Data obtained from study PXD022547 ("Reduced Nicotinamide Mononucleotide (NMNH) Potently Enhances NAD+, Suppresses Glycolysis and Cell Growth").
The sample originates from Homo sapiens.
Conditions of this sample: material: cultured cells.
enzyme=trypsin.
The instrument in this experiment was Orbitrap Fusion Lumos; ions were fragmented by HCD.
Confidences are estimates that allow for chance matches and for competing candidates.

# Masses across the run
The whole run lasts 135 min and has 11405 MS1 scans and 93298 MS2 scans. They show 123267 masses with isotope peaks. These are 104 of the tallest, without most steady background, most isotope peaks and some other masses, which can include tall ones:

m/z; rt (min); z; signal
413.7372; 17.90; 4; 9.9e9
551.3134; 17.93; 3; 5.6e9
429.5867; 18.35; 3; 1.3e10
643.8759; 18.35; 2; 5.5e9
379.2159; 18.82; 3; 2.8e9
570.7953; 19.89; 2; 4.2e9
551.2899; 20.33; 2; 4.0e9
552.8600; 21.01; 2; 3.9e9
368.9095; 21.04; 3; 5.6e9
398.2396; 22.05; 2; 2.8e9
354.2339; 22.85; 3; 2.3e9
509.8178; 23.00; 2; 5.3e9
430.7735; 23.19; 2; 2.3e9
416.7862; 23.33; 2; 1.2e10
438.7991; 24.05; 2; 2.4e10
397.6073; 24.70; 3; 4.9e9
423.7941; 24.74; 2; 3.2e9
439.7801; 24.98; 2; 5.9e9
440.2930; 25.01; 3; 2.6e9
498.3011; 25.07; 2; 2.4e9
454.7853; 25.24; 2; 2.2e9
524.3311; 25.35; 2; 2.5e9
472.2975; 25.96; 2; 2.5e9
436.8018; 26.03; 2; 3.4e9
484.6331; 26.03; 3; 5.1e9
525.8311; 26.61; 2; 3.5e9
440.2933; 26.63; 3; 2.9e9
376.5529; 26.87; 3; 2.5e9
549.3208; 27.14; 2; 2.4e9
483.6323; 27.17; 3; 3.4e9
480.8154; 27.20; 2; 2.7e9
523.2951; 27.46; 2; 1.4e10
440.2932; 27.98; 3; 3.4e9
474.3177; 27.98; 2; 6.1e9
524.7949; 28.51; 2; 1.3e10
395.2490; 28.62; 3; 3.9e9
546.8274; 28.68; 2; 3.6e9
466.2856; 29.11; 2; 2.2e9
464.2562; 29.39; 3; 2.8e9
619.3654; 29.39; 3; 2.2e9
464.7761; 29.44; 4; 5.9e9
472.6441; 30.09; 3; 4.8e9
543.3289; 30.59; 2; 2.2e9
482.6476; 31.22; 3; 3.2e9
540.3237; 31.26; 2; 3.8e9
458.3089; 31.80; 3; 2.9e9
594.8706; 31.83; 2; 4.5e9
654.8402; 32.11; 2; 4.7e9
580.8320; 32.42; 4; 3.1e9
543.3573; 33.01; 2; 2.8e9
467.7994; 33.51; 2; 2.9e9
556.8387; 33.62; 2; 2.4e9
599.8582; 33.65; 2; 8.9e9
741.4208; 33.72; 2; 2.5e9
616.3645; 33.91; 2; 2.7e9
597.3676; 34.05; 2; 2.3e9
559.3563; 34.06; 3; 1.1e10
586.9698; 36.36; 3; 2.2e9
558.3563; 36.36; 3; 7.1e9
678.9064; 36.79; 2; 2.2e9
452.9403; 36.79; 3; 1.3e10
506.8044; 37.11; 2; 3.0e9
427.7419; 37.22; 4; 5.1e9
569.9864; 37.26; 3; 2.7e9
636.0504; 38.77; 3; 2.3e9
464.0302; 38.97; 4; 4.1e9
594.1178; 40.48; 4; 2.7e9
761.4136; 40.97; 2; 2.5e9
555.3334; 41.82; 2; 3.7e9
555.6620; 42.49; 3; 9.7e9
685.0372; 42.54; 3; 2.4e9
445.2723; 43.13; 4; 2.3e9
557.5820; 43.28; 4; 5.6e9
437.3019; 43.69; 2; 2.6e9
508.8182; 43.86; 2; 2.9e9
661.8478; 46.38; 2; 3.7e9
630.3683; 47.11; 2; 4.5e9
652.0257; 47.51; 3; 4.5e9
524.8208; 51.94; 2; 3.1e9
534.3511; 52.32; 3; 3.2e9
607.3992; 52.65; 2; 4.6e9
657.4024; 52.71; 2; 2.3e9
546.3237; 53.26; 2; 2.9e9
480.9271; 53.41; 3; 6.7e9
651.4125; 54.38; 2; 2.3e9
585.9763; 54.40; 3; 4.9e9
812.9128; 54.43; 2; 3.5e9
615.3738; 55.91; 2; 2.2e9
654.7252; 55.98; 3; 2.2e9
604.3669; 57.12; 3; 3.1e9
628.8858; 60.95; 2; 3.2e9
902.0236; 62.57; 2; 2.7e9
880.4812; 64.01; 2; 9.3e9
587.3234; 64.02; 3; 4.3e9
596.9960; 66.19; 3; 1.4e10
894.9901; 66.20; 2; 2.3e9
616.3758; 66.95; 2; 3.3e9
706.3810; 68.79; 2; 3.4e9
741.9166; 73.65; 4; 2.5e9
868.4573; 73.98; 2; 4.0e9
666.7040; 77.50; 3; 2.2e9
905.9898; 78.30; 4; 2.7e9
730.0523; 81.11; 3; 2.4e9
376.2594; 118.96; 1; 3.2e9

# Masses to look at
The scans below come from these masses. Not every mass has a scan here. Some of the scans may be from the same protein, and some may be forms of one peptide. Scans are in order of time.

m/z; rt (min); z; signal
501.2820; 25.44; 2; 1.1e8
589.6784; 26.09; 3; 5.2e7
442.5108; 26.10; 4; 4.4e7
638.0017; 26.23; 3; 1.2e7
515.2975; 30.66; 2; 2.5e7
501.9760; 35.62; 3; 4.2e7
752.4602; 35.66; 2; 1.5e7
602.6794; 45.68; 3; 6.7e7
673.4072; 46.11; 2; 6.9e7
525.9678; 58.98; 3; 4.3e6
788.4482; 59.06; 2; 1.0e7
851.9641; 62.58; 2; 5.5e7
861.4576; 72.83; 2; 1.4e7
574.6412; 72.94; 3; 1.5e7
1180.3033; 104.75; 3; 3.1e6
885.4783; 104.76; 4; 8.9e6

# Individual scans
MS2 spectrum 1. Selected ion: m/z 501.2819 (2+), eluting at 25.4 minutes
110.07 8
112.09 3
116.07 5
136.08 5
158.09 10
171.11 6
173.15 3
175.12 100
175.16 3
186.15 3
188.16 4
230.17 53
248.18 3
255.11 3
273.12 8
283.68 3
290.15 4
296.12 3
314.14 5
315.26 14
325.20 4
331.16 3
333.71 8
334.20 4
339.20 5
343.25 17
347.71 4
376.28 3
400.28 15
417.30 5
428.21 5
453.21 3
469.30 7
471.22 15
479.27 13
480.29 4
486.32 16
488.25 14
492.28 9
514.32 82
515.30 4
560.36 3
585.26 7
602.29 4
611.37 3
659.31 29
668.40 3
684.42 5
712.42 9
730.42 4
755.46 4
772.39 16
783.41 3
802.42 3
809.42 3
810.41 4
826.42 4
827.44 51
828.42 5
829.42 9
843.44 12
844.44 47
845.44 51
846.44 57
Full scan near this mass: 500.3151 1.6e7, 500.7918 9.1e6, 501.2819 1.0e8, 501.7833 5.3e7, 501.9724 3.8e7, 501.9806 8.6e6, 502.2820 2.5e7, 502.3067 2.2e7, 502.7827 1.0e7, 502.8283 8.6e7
Assignment: (tmt)-LGNPTDR (confidence 99%)
Protein: Vesicle-associated membrane protein-associated protein B/C (VAPB, O95292)
Annotation: 175.12 -> y1; 514.32 -> b3; 230.17 -> tag ion; 827.44 -> b6; 659.31 -> y6; 343.25 -> b1; 486.32 -> a3; 471.22 -> y4-NH3; 400.28 -> b2; 488.25 -> y4; 315.26 -> a1; 158.09 -> y1-NH3; 492.28 -> p-H2O++; 712.42 -> b5; 273.12 -> y2-NH3; 585.26 -> y5-NH3; 684.42 -> a5; 314.14 -> internal PTD; 290.15 -> y2; 602.29 -> y5; 810.41 -> b6-NH3; 296.12 -> internal PTD-H2O; 112.09 -> imm(R-NH3); 611.37 -> b4

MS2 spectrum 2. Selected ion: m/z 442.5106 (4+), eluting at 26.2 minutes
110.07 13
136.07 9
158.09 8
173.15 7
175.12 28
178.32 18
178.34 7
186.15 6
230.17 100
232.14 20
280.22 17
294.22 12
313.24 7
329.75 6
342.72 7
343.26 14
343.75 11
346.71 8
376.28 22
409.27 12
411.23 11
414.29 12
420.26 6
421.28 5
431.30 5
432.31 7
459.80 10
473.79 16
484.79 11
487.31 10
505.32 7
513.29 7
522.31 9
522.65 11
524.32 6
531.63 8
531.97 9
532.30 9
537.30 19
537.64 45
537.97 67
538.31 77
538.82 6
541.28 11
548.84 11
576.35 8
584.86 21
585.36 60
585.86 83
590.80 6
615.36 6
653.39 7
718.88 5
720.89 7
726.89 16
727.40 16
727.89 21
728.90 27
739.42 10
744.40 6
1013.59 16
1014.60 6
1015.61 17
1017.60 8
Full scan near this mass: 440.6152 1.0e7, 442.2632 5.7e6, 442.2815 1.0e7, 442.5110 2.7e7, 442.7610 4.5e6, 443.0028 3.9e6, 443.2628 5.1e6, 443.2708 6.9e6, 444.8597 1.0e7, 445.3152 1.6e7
Assignment: (tmt)-K(tmt)VMEEC(cam)K(tmt)R (confidence 99%)
Protein: Vesicle-associated membrane protein-associated protein B/C (VAPB, O95292)
Annotation: 230.17 -> tag ion; 538.31 -> b5++; 175.12 -> y1; 473.79 -> b4++; 294.22 -> b1++; 409.27 -> b3++; 411.23 -> y4++; 343.75 -> b2++; 541.28 -> y6++; 158.09 -> y1-NH3; 346.71 -> y3++; 590.80 -> y7++

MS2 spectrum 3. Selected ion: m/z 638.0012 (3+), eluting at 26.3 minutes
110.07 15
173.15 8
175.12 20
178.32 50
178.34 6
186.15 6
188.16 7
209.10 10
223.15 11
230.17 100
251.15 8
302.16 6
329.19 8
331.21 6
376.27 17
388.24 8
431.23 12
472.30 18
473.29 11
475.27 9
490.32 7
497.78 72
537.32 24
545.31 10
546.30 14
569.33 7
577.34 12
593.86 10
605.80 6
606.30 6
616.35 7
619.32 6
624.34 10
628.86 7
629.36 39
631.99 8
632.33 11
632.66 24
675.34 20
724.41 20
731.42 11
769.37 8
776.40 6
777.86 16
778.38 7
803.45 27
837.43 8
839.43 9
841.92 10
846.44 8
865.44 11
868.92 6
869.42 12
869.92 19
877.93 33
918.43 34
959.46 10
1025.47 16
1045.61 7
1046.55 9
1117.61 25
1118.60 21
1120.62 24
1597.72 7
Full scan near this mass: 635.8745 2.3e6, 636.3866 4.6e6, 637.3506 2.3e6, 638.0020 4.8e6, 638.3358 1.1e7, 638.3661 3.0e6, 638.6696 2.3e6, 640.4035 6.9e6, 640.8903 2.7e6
Assignment: (tmt)-GTSAEQDNRFSNK(tmt) (confidence 99%)
Protein: Serine/arginine repetitive matrix protein 1 (SRRM1, Q8IYB3)
Annotation: 230.17 -> tag ion; 497.78 -> y6++; 918.43 -> b7; 632.66 -> p-NH3+++ iso1; 724.41 -> y4; 675.34 -> b5; 472.30 -> y2-H2O; 376.27 -> y1; 546.30 -> b4; 577.34 -> y3; 632.33 -> p-NH3+++; 473.29 -> y2-NH3; 475.27 -> b3; 631.99 -> p-H2O+++; 388.24 -> b2; 490.32 -> y2; 619.32 -> y8++

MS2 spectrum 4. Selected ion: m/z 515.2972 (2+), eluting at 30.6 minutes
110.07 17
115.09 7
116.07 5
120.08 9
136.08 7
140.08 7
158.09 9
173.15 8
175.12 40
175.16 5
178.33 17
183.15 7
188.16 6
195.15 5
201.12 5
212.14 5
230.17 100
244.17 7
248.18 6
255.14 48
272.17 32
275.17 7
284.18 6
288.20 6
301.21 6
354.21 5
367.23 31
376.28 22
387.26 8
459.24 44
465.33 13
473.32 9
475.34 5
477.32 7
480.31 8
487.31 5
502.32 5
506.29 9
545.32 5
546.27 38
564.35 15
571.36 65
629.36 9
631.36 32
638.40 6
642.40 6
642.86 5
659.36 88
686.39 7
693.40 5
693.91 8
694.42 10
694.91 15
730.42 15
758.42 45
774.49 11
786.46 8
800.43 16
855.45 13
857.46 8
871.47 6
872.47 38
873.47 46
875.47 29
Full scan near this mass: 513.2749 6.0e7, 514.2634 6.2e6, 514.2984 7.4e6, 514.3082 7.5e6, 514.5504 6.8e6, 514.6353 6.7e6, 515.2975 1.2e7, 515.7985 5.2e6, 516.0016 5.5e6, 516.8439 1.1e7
Assignment: (tmt)-GGDSLVPR (confidence 99%)
Protein: Inositol 1,4,5-trisphosphate-gated calcium channel ITPR1 (ITPR1, Q14643)
Annotation: 230.17 -> tag ion; 659.36 -> b5; 571.36 -> y5; 255.14 -> y2-NH3; 758.42 -> b6; 459.24 -> b3; 175.12 -> y1; 546.27 -> b4; 272.17 -> y2; 631.36 -> a5; 506.29 -> p-H2O++; 158.09 -> y1-NH3; 354.21 -> y3-NH3

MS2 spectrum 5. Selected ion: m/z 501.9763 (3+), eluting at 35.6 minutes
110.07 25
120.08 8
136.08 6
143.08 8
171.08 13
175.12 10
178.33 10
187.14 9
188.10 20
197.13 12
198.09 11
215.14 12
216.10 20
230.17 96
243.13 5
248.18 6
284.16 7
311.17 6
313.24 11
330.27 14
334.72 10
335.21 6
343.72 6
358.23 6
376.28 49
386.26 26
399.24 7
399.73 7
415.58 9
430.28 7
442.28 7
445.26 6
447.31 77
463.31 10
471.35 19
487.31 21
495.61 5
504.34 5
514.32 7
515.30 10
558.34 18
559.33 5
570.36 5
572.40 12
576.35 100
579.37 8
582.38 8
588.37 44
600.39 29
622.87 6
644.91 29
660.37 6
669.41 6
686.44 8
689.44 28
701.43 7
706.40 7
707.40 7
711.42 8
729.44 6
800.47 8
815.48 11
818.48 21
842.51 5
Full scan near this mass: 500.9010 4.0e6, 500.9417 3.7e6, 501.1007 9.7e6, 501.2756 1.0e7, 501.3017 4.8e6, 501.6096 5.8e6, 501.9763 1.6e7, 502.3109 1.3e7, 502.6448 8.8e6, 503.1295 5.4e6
Assignment: NTLK(tmt)ELEAK(tmt) (confidence 99%)
Protein: Geranylgeranyl pyrophosphate synthase (GGPS1, O95749)
Annotation: 576.35 -> y3; 230.17 -> tag ion; 447.31 -> y2; 376.28 -> y1; 588.37 -> y6++; 644.91 -> y7++; 600.39 -> internal LK(tmt)E; 689.44 -> y4; 818.48 -> y5; 487.31 -> internal K(tmt)E; 188.10 -> a2; 216.10 -> b2; 471.35 -> internal LK(tmt); 558.34 -> y3-H2O; 197.13 -> internal TL-H2O; 215.14 -> internal TL; 572.40 -> internal TLK(tmt); 815.48 -> b5; 198.09 -> b2-H2O; 334.72 -> b4-H2O++; 187.14 -> internal TL-CO; 686.44 -> b4; 579.37 -> y6-H2O++; 582.38 -> internal LK(tmt)E-H2O; 800.47 -> y5-H2O; 399.24 -> b5-H2O++; 430.28 -> y2-NH3; 399.73 -> b5-NH3++; 701.43 -> internal TLK(tmt)E; 311.17 -> b3-H2O; 335.21 -> b4-NH3++; 343.72 -> b4++; 729.44 -> internal K(tmt)ELE; 669.41 -> b4-NH3; 559.33 -> y3-NH3; 243.13 -> internal EL

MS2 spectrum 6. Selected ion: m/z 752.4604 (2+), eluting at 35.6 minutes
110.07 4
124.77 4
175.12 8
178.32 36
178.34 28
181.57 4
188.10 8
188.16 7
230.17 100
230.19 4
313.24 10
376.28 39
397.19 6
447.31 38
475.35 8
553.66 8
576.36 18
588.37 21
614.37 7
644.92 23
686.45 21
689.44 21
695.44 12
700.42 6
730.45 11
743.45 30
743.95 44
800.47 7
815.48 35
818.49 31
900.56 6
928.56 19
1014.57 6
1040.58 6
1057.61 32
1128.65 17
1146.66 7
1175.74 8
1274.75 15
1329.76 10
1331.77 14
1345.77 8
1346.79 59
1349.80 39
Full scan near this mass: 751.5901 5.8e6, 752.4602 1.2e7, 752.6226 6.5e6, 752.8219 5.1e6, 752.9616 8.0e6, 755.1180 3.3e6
Same neutral mass as scan 5, in a different charge state and at about the same time. Shared peaks include that scan's b5, y1, y2, y3, y4, y5, y6++ and y7++.
Assignment: NTLK(tmt)ELEAK(tmt) (confidence 99%)
Protein: Geranylgeranyl pyrophosphate synthase (GGPS1, O95749)
Annotation: 230.17 -> tag ion; 743.95 -> p-NH3++; 376.28 -> y1; 447.31 -> y2; 815.48 -> b5; 1057.61 -> b7; 818.49 -> y5; 743.45 -> p-H2O++; 644.92 -> y7++; 689.44 -> y4; 588.37 -> y6++; 686.45 -> b4; 928.56 -> b6; 576.36 -> y3; 1128.65 -> b8; 695.44 -> y8++; 1175.74 -> y6; 188.10 -> a2; 800.47 -> y5-H2O; 1040.58 -> b7-NH3

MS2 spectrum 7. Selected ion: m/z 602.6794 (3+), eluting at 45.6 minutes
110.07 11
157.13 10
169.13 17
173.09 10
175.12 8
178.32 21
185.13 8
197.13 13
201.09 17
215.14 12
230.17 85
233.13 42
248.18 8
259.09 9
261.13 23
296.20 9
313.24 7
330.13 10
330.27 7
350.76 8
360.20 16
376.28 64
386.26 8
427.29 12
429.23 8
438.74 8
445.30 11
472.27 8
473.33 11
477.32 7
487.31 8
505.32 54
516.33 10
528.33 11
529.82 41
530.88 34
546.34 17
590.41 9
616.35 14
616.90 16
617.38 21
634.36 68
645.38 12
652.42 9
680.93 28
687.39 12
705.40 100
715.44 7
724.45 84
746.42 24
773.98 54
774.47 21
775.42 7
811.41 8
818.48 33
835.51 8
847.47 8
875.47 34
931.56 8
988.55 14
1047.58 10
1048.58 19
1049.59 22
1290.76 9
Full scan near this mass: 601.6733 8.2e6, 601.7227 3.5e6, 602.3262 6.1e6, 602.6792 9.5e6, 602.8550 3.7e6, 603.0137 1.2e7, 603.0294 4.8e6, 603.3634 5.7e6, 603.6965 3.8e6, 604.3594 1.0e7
Assignment: none found

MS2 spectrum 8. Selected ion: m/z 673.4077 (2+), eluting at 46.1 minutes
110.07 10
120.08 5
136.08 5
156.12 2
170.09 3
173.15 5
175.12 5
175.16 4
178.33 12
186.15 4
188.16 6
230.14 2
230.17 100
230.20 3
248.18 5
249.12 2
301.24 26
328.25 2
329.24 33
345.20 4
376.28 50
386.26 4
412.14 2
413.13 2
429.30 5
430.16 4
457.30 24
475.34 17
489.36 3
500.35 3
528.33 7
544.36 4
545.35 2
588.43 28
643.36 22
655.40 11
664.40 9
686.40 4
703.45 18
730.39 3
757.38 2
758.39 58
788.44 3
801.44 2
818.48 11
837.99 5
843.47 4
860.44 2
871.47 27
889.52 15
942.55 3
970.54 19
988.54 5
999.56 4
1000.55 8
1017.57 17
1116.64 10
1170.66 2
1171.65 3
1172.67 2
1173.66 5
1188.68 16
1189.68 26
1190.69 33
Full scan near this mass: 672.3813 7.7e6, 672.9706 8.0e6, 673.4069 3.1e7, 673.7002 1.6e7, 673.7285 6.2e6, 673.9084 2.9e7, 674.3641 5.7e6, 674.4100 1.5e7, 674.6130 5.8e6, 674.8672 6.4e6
Assignment: (tmt)-VQADDLVK(tmt) (confidence 99%)
Protein: Prolyl 3-hydroxylase 1 (P3H1, Q32P28)
Annotation: 230.17 -> tag ion; 758.39 -> b5; 376.28 -> y1; 329.24 -> b1; 588.43 -> y3; 871.47 -> b6; 301.24 -> a1; 457.30 -> b2; 643.36 -> b4; 970.54 -> b7; 703.45 -> y4; 475.34 -> y2; 1017.57 -> y7; 889.52 -> y6; 818.48 -> y5; 664.40 -> p-H2O++; 1000.55 -> y7-NH3; 528.33 -> b3; 429.30 -> a2; 999.56 -> y7-H2O; 430.16 -> internal QADD; 843.47 -> a6; 730.39 -> a5

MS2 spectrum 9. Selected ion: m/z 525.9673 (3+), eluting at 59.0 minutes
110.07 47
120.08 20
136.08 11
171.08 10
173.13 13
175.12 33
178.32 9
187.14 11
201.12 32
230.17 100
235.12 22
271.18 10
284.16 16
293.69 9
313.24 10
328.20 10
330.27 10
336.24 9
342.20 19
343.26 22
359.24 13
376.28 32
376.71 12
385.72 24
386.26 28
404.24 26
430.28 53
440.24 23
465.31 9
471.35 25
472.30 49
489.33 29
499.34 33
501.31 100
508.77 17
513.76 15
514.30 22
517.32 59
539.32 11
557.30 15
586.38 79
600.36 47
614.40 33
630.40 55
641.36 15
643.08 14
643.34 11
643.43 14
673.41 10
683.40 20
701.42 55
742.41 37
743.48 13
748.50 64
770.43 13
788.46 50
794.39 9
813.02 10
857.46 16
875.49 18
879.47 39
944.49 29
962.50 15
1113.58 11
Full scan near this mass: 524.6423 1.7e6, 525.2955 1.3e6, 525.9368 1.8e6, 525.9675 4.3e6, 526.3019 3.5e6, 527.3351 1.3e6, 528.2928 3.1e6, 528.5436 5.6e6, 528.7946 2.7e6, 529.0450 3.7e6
Assignment: (tmt)-LEQTSSSLAAALR (confidence 99%)
Protein: Caskin-2 (CASKIN2, Q8WXE0)
Annotation: 230.17 -> tag ion; 501.31 -> y5; 701.42 -> y7; 430.28 -> y4; 788.46 -> y8; 472.30 -> b2; 600.36 -> b3; 175.12 -> y1; 614.40 -> y6; 944.49 -> b7-H2O; 343.26 -> b1; 683.40 -> b4-H2O; 875.49 -> y9; 857.46 -> b6-H2O; 962.50 -> b7; 359.24 -> y3; 770.43 -> b5-H2O; 271.18 -> y2-NH3

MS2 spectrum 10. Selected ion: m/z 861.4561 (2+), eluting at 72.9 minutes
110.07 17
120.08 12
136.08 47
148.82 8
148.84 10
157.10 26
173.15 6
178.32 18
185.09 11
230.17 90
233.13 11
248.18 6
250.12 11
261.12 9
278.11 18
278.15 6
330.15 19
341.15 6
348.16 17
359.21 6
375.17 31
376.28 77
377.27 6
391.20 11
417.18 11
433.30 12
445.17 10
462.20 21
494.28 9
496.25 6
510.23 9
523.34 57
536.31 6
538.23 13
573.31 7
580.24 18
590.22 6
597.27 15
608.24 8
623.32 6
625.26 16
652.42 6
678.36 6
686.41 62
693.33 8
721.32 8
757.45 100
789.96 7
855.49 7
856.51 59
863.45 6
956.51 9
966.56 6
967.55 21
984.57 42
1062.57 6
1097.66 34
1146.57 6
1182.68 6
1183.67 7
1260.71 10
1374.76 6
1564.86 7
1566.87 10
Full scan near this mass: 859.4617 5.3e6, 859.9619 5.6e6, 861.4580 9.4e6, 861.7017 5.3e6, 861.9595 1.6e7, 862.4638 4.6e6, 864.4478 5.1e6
Assignment: SPYNYLQVAYFK(tmt) (confidence 99%)
Protein: Prolyl 3-hydroxylase 1 (P3H1, Q32P28)
Annotation: 757.45 -> y4; 230.17 -> tag ion; 376.28 -> y1; 686.41 -> y3; 856.51 -> y5; 523.34 -> y2; 136.08 -> imm(Y); 984.57 -> y6; 1097.66 -> y7; 375.17 -> internal PYN; 157.10 -> a2; 967.55 -> y6-NH3; 462.20 -> b4; 330.15 -> b3-H2O; 278.11 -> internal YN; 348.16 -> b3; 625.26 -> b5; 597.27 -> a5; 538.23 -> internal PYNY; 120.08 -> imm(F); 185.09 -> b2; 391.20 -> internal NYL; 250.12 -> internal YN-CO; 233.13 -> internal PY-CO; 1260.71 -> y8; 445.17 -> b4-NH3; 261.12 -> internal PY; 608.24 -> b5-NH3; 721.32 -> b6-NH3; 1374.76 -> y9

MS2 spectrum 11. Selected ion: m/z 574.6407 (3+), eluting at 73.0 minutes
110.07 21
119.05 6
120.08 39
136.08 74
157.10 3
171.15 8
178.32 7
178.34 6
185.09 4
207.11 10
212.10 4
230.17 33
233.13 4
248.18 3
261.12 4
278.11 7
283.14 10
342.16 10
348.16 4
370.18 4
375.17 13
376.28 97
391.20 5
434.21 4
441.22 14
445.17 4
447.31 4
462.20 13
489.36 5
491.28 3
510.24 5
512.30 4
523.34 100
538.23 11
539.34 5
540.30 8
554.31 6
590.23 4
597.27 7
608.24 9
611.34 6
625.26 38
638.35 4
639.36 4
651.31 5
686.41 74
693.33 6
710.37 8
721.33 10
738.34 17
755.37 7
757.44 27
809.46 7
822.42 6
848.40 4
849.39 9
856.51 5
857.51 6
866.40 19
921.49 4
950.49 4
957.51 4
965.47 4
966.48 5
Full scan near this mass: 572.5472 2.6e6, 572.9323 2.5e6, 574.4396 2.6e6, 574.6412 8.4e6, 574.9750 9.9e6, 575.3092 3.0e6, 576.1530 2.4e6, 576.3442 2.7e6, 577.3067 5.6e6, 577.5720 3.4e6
Same neutral mass as scan 10, at another charge and at about the same time. The peaks in common include scan 10's b3, b4, b5, y1, y2, y3, y4 and y5.
Assignment: SPYNYLQVAYFK(tmt) (confidence 99%)
Protein: Prolyl 3-hydroxylase 1 (P3H1, Q32P28)
Annotation: 523.34 -> y2; 376.28 -> y1; 136.08 -> imm(Y); 686.41 -> y3; 120.08 -> imm(F); 625.26 -> b5; 230.17 -> tag ion; 757.44 -> y4; 866.40 -> b7; 738.34 -> b6; 462.20 -> b4; 375.17 -> internal PYN; 538.23 -> internal PYNY; 721.33 -> b6-NH3; 608.24 -> b5-NH3; 597.27 -> a5; 278.11 -> internal YN; 856.51 -> y5; 651.31 -> internal PYNYL; 391.20 -> internal NYL; 445.17 -> b4-NH3; 233.13 -> internal PY-CO; 348.16 -> b3; 965.47 -> b8; 185.09 -> b2; 261.12 -> internal PY; 434.21 -> a4; 848.40 -> b7-H2O; 157.10 -> a2

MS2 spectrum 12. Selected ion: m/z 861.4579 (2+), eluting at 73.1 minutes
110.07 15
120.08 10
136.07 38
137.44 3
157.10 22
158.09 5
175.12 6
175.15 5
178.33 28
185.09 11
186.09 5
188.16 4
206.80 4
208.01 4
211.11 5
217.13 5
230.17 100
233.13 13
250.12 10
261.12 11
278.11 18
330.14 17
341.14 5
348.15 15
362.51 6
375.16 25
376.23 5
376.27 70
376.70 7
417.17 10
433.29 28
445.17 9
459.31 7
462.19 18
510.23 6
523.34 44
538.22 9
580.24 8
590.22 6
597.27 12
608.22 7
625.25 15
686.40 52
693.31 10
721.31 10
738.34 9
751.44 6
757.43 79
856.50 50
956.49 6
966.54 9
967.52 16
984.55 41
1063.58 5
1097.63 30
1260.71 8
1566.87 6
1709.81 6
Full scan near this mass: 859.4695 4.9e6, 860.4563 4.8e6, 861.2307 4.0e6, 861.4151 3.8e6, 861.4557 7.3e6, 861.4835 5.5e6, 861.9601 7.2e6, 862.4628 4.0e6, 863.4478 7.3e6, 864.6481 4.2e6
Same neutral mass as scan 11, at another charge and at about the same time. Recurring here: scan 11's b4, b5, b6, y1, y2, y3, y4 and y5.
Assignment: SPYNYLQVAYFK(tmt) (confidence 99%)
Protein: Prolyl 3-hydroxylase 1 (P3H1, Q32P28)
Annotation: 230.17 -> tag ion; 757.43 -> y4; 376.27 -> y1; 686.40 -> y3; 856.50 -> y5; 523.34 -> y2; 984.55 -> y6; 136.07 -> imm(Y); 1097.63 -> y7; 375.16 -> internal PYN; 157.10 -> a2; 462.19 -> b4; 278.11 -> internal YN; 330.14 -> b3-H2O; 967.52 -> y6-NH3; 625.25 -> b5; 348.15 -> b3; 233.13 -> internal PY-CO; 185.09 -> b2; 261.12 -> internal PY; 250.12 -> internal YN-CO; 120.08 -> imm(F); 721.31 -> b6-NH3; 445.17 -> b4-NH3; 738.34 -> b6; 538.22 -> internal PYNY; 1260.71 -> y8; 608.22 -> b5-NH3

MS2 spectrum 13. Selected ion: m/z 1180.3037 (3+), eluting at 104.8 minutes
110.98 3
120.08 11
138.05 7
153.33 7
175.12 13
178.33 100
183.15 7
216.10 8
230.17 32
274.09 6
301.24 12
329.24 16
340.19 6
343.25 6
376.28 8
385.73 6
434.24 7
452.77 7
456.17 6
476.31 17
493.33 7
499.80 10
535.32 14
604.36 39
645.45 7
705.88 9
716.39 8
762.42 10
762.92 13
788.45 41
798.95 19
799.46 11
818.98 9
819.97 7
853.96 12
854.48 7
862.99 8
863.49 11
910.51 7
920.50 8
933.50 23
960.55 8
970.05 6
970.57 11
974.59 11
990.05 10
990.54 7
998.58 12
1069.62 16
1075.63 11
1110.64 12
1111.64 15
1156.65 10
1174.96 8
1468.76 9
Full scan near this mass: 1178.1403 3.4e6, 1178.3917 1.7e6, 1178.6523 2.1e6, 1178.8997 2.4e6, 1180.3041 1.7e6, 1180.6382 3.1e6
Assignment: (tmt)-VFQPSPLASQFELPGDFFNLTAEEIK(tmt)R (confidence 99%)
Protein: UBX domain-containing protein 6 (UBXN6, Q9BZV1)
Annotation: 788.45 -> b5; 604.36 -> b3; 230.17 -> tag ion; 933.50 -> y14++; 798.95 -> y11++; 476.31 -> b2; 1069.62 -> b8; 329.24 -> b1; 175.12 -> y1; 998.58 -> b7; 301.24 -> a1; 974.59 -> y6; 120.08 -> imm(F); 1075.63 -> y7; 990.05 -> y15++; 1156.65 -> b9; 645.45 -> y3

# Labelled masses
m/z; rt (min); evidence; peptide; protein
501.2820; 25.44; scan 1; (tmt)-LGNPTDR; VAPB
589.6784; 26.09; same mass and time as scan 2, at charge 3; (tmt)-K(tmt)VMEEC(cam)K(tmt)R; VAPB
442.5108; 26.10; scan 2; (tmt)-K(tmt)VMEEC(cam)K(tmt)R; VAPB
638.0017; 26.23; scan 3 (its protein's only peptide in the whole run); (tmt)-GTSAEQDNRFSNK(tmt); SRRM1 (rests on one peptide)
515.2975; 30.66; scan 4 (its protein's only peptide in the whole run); (tmt)-GGDSLVPR; ITPR1 (rests on one peptide)
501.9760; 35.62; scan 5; NTLK(tmt)ELEAK(tmt); GGPS1
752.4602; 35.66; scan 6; NTLK(tmt)ELEAK(tmt); GGPS1
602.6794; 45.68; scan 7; unknown; -
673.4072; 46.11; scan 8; (tmt)-VQADDLVK(tmt); P3H1
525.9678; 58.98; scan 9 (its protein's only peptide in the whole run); (tmt)-LEQTSSSLAAALR; CASKIN2 (rests on one peptide)
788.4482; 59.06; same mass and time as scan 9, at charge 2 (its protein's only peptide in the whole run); (tmt)-LEQTSSSLAAALR; CASKIN2 (rests on one peptide)
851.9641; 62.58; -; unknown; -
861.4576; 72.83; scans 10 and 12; SPYNYLQVAYFK(tmt); P3H1
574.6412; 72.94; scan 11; SPYNYLQVAYFK(tmt); P3H1
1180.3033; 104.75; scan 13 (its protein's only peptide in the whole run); (tmt)-VFQPSPLASQFELPGDFFNLTAEEIK(tmt)R; UBXN6 (rests on one peptide)
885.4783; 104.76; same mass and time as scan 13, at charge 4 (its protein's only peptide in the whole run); (tmt)-VFQPSPLASQFELPGDFFNLTAEEIK(tmt)R; UBXN6 (rests on one peptide)

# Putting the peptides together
- Scans 1 and 2: 2 peptides of Vesicle-associated membrane protein-associated protein B/C (VAPB, O95292). These scans cover residues 32-38 and 168-175 of its 243 residues.
- Scans 8, 10, 11 and 12: 2 peptides of Prolyl 3-hydroxylase 1 (P3H1, Q32P28). These scans cover residues 144-155 and 688-695 of its 736 residues.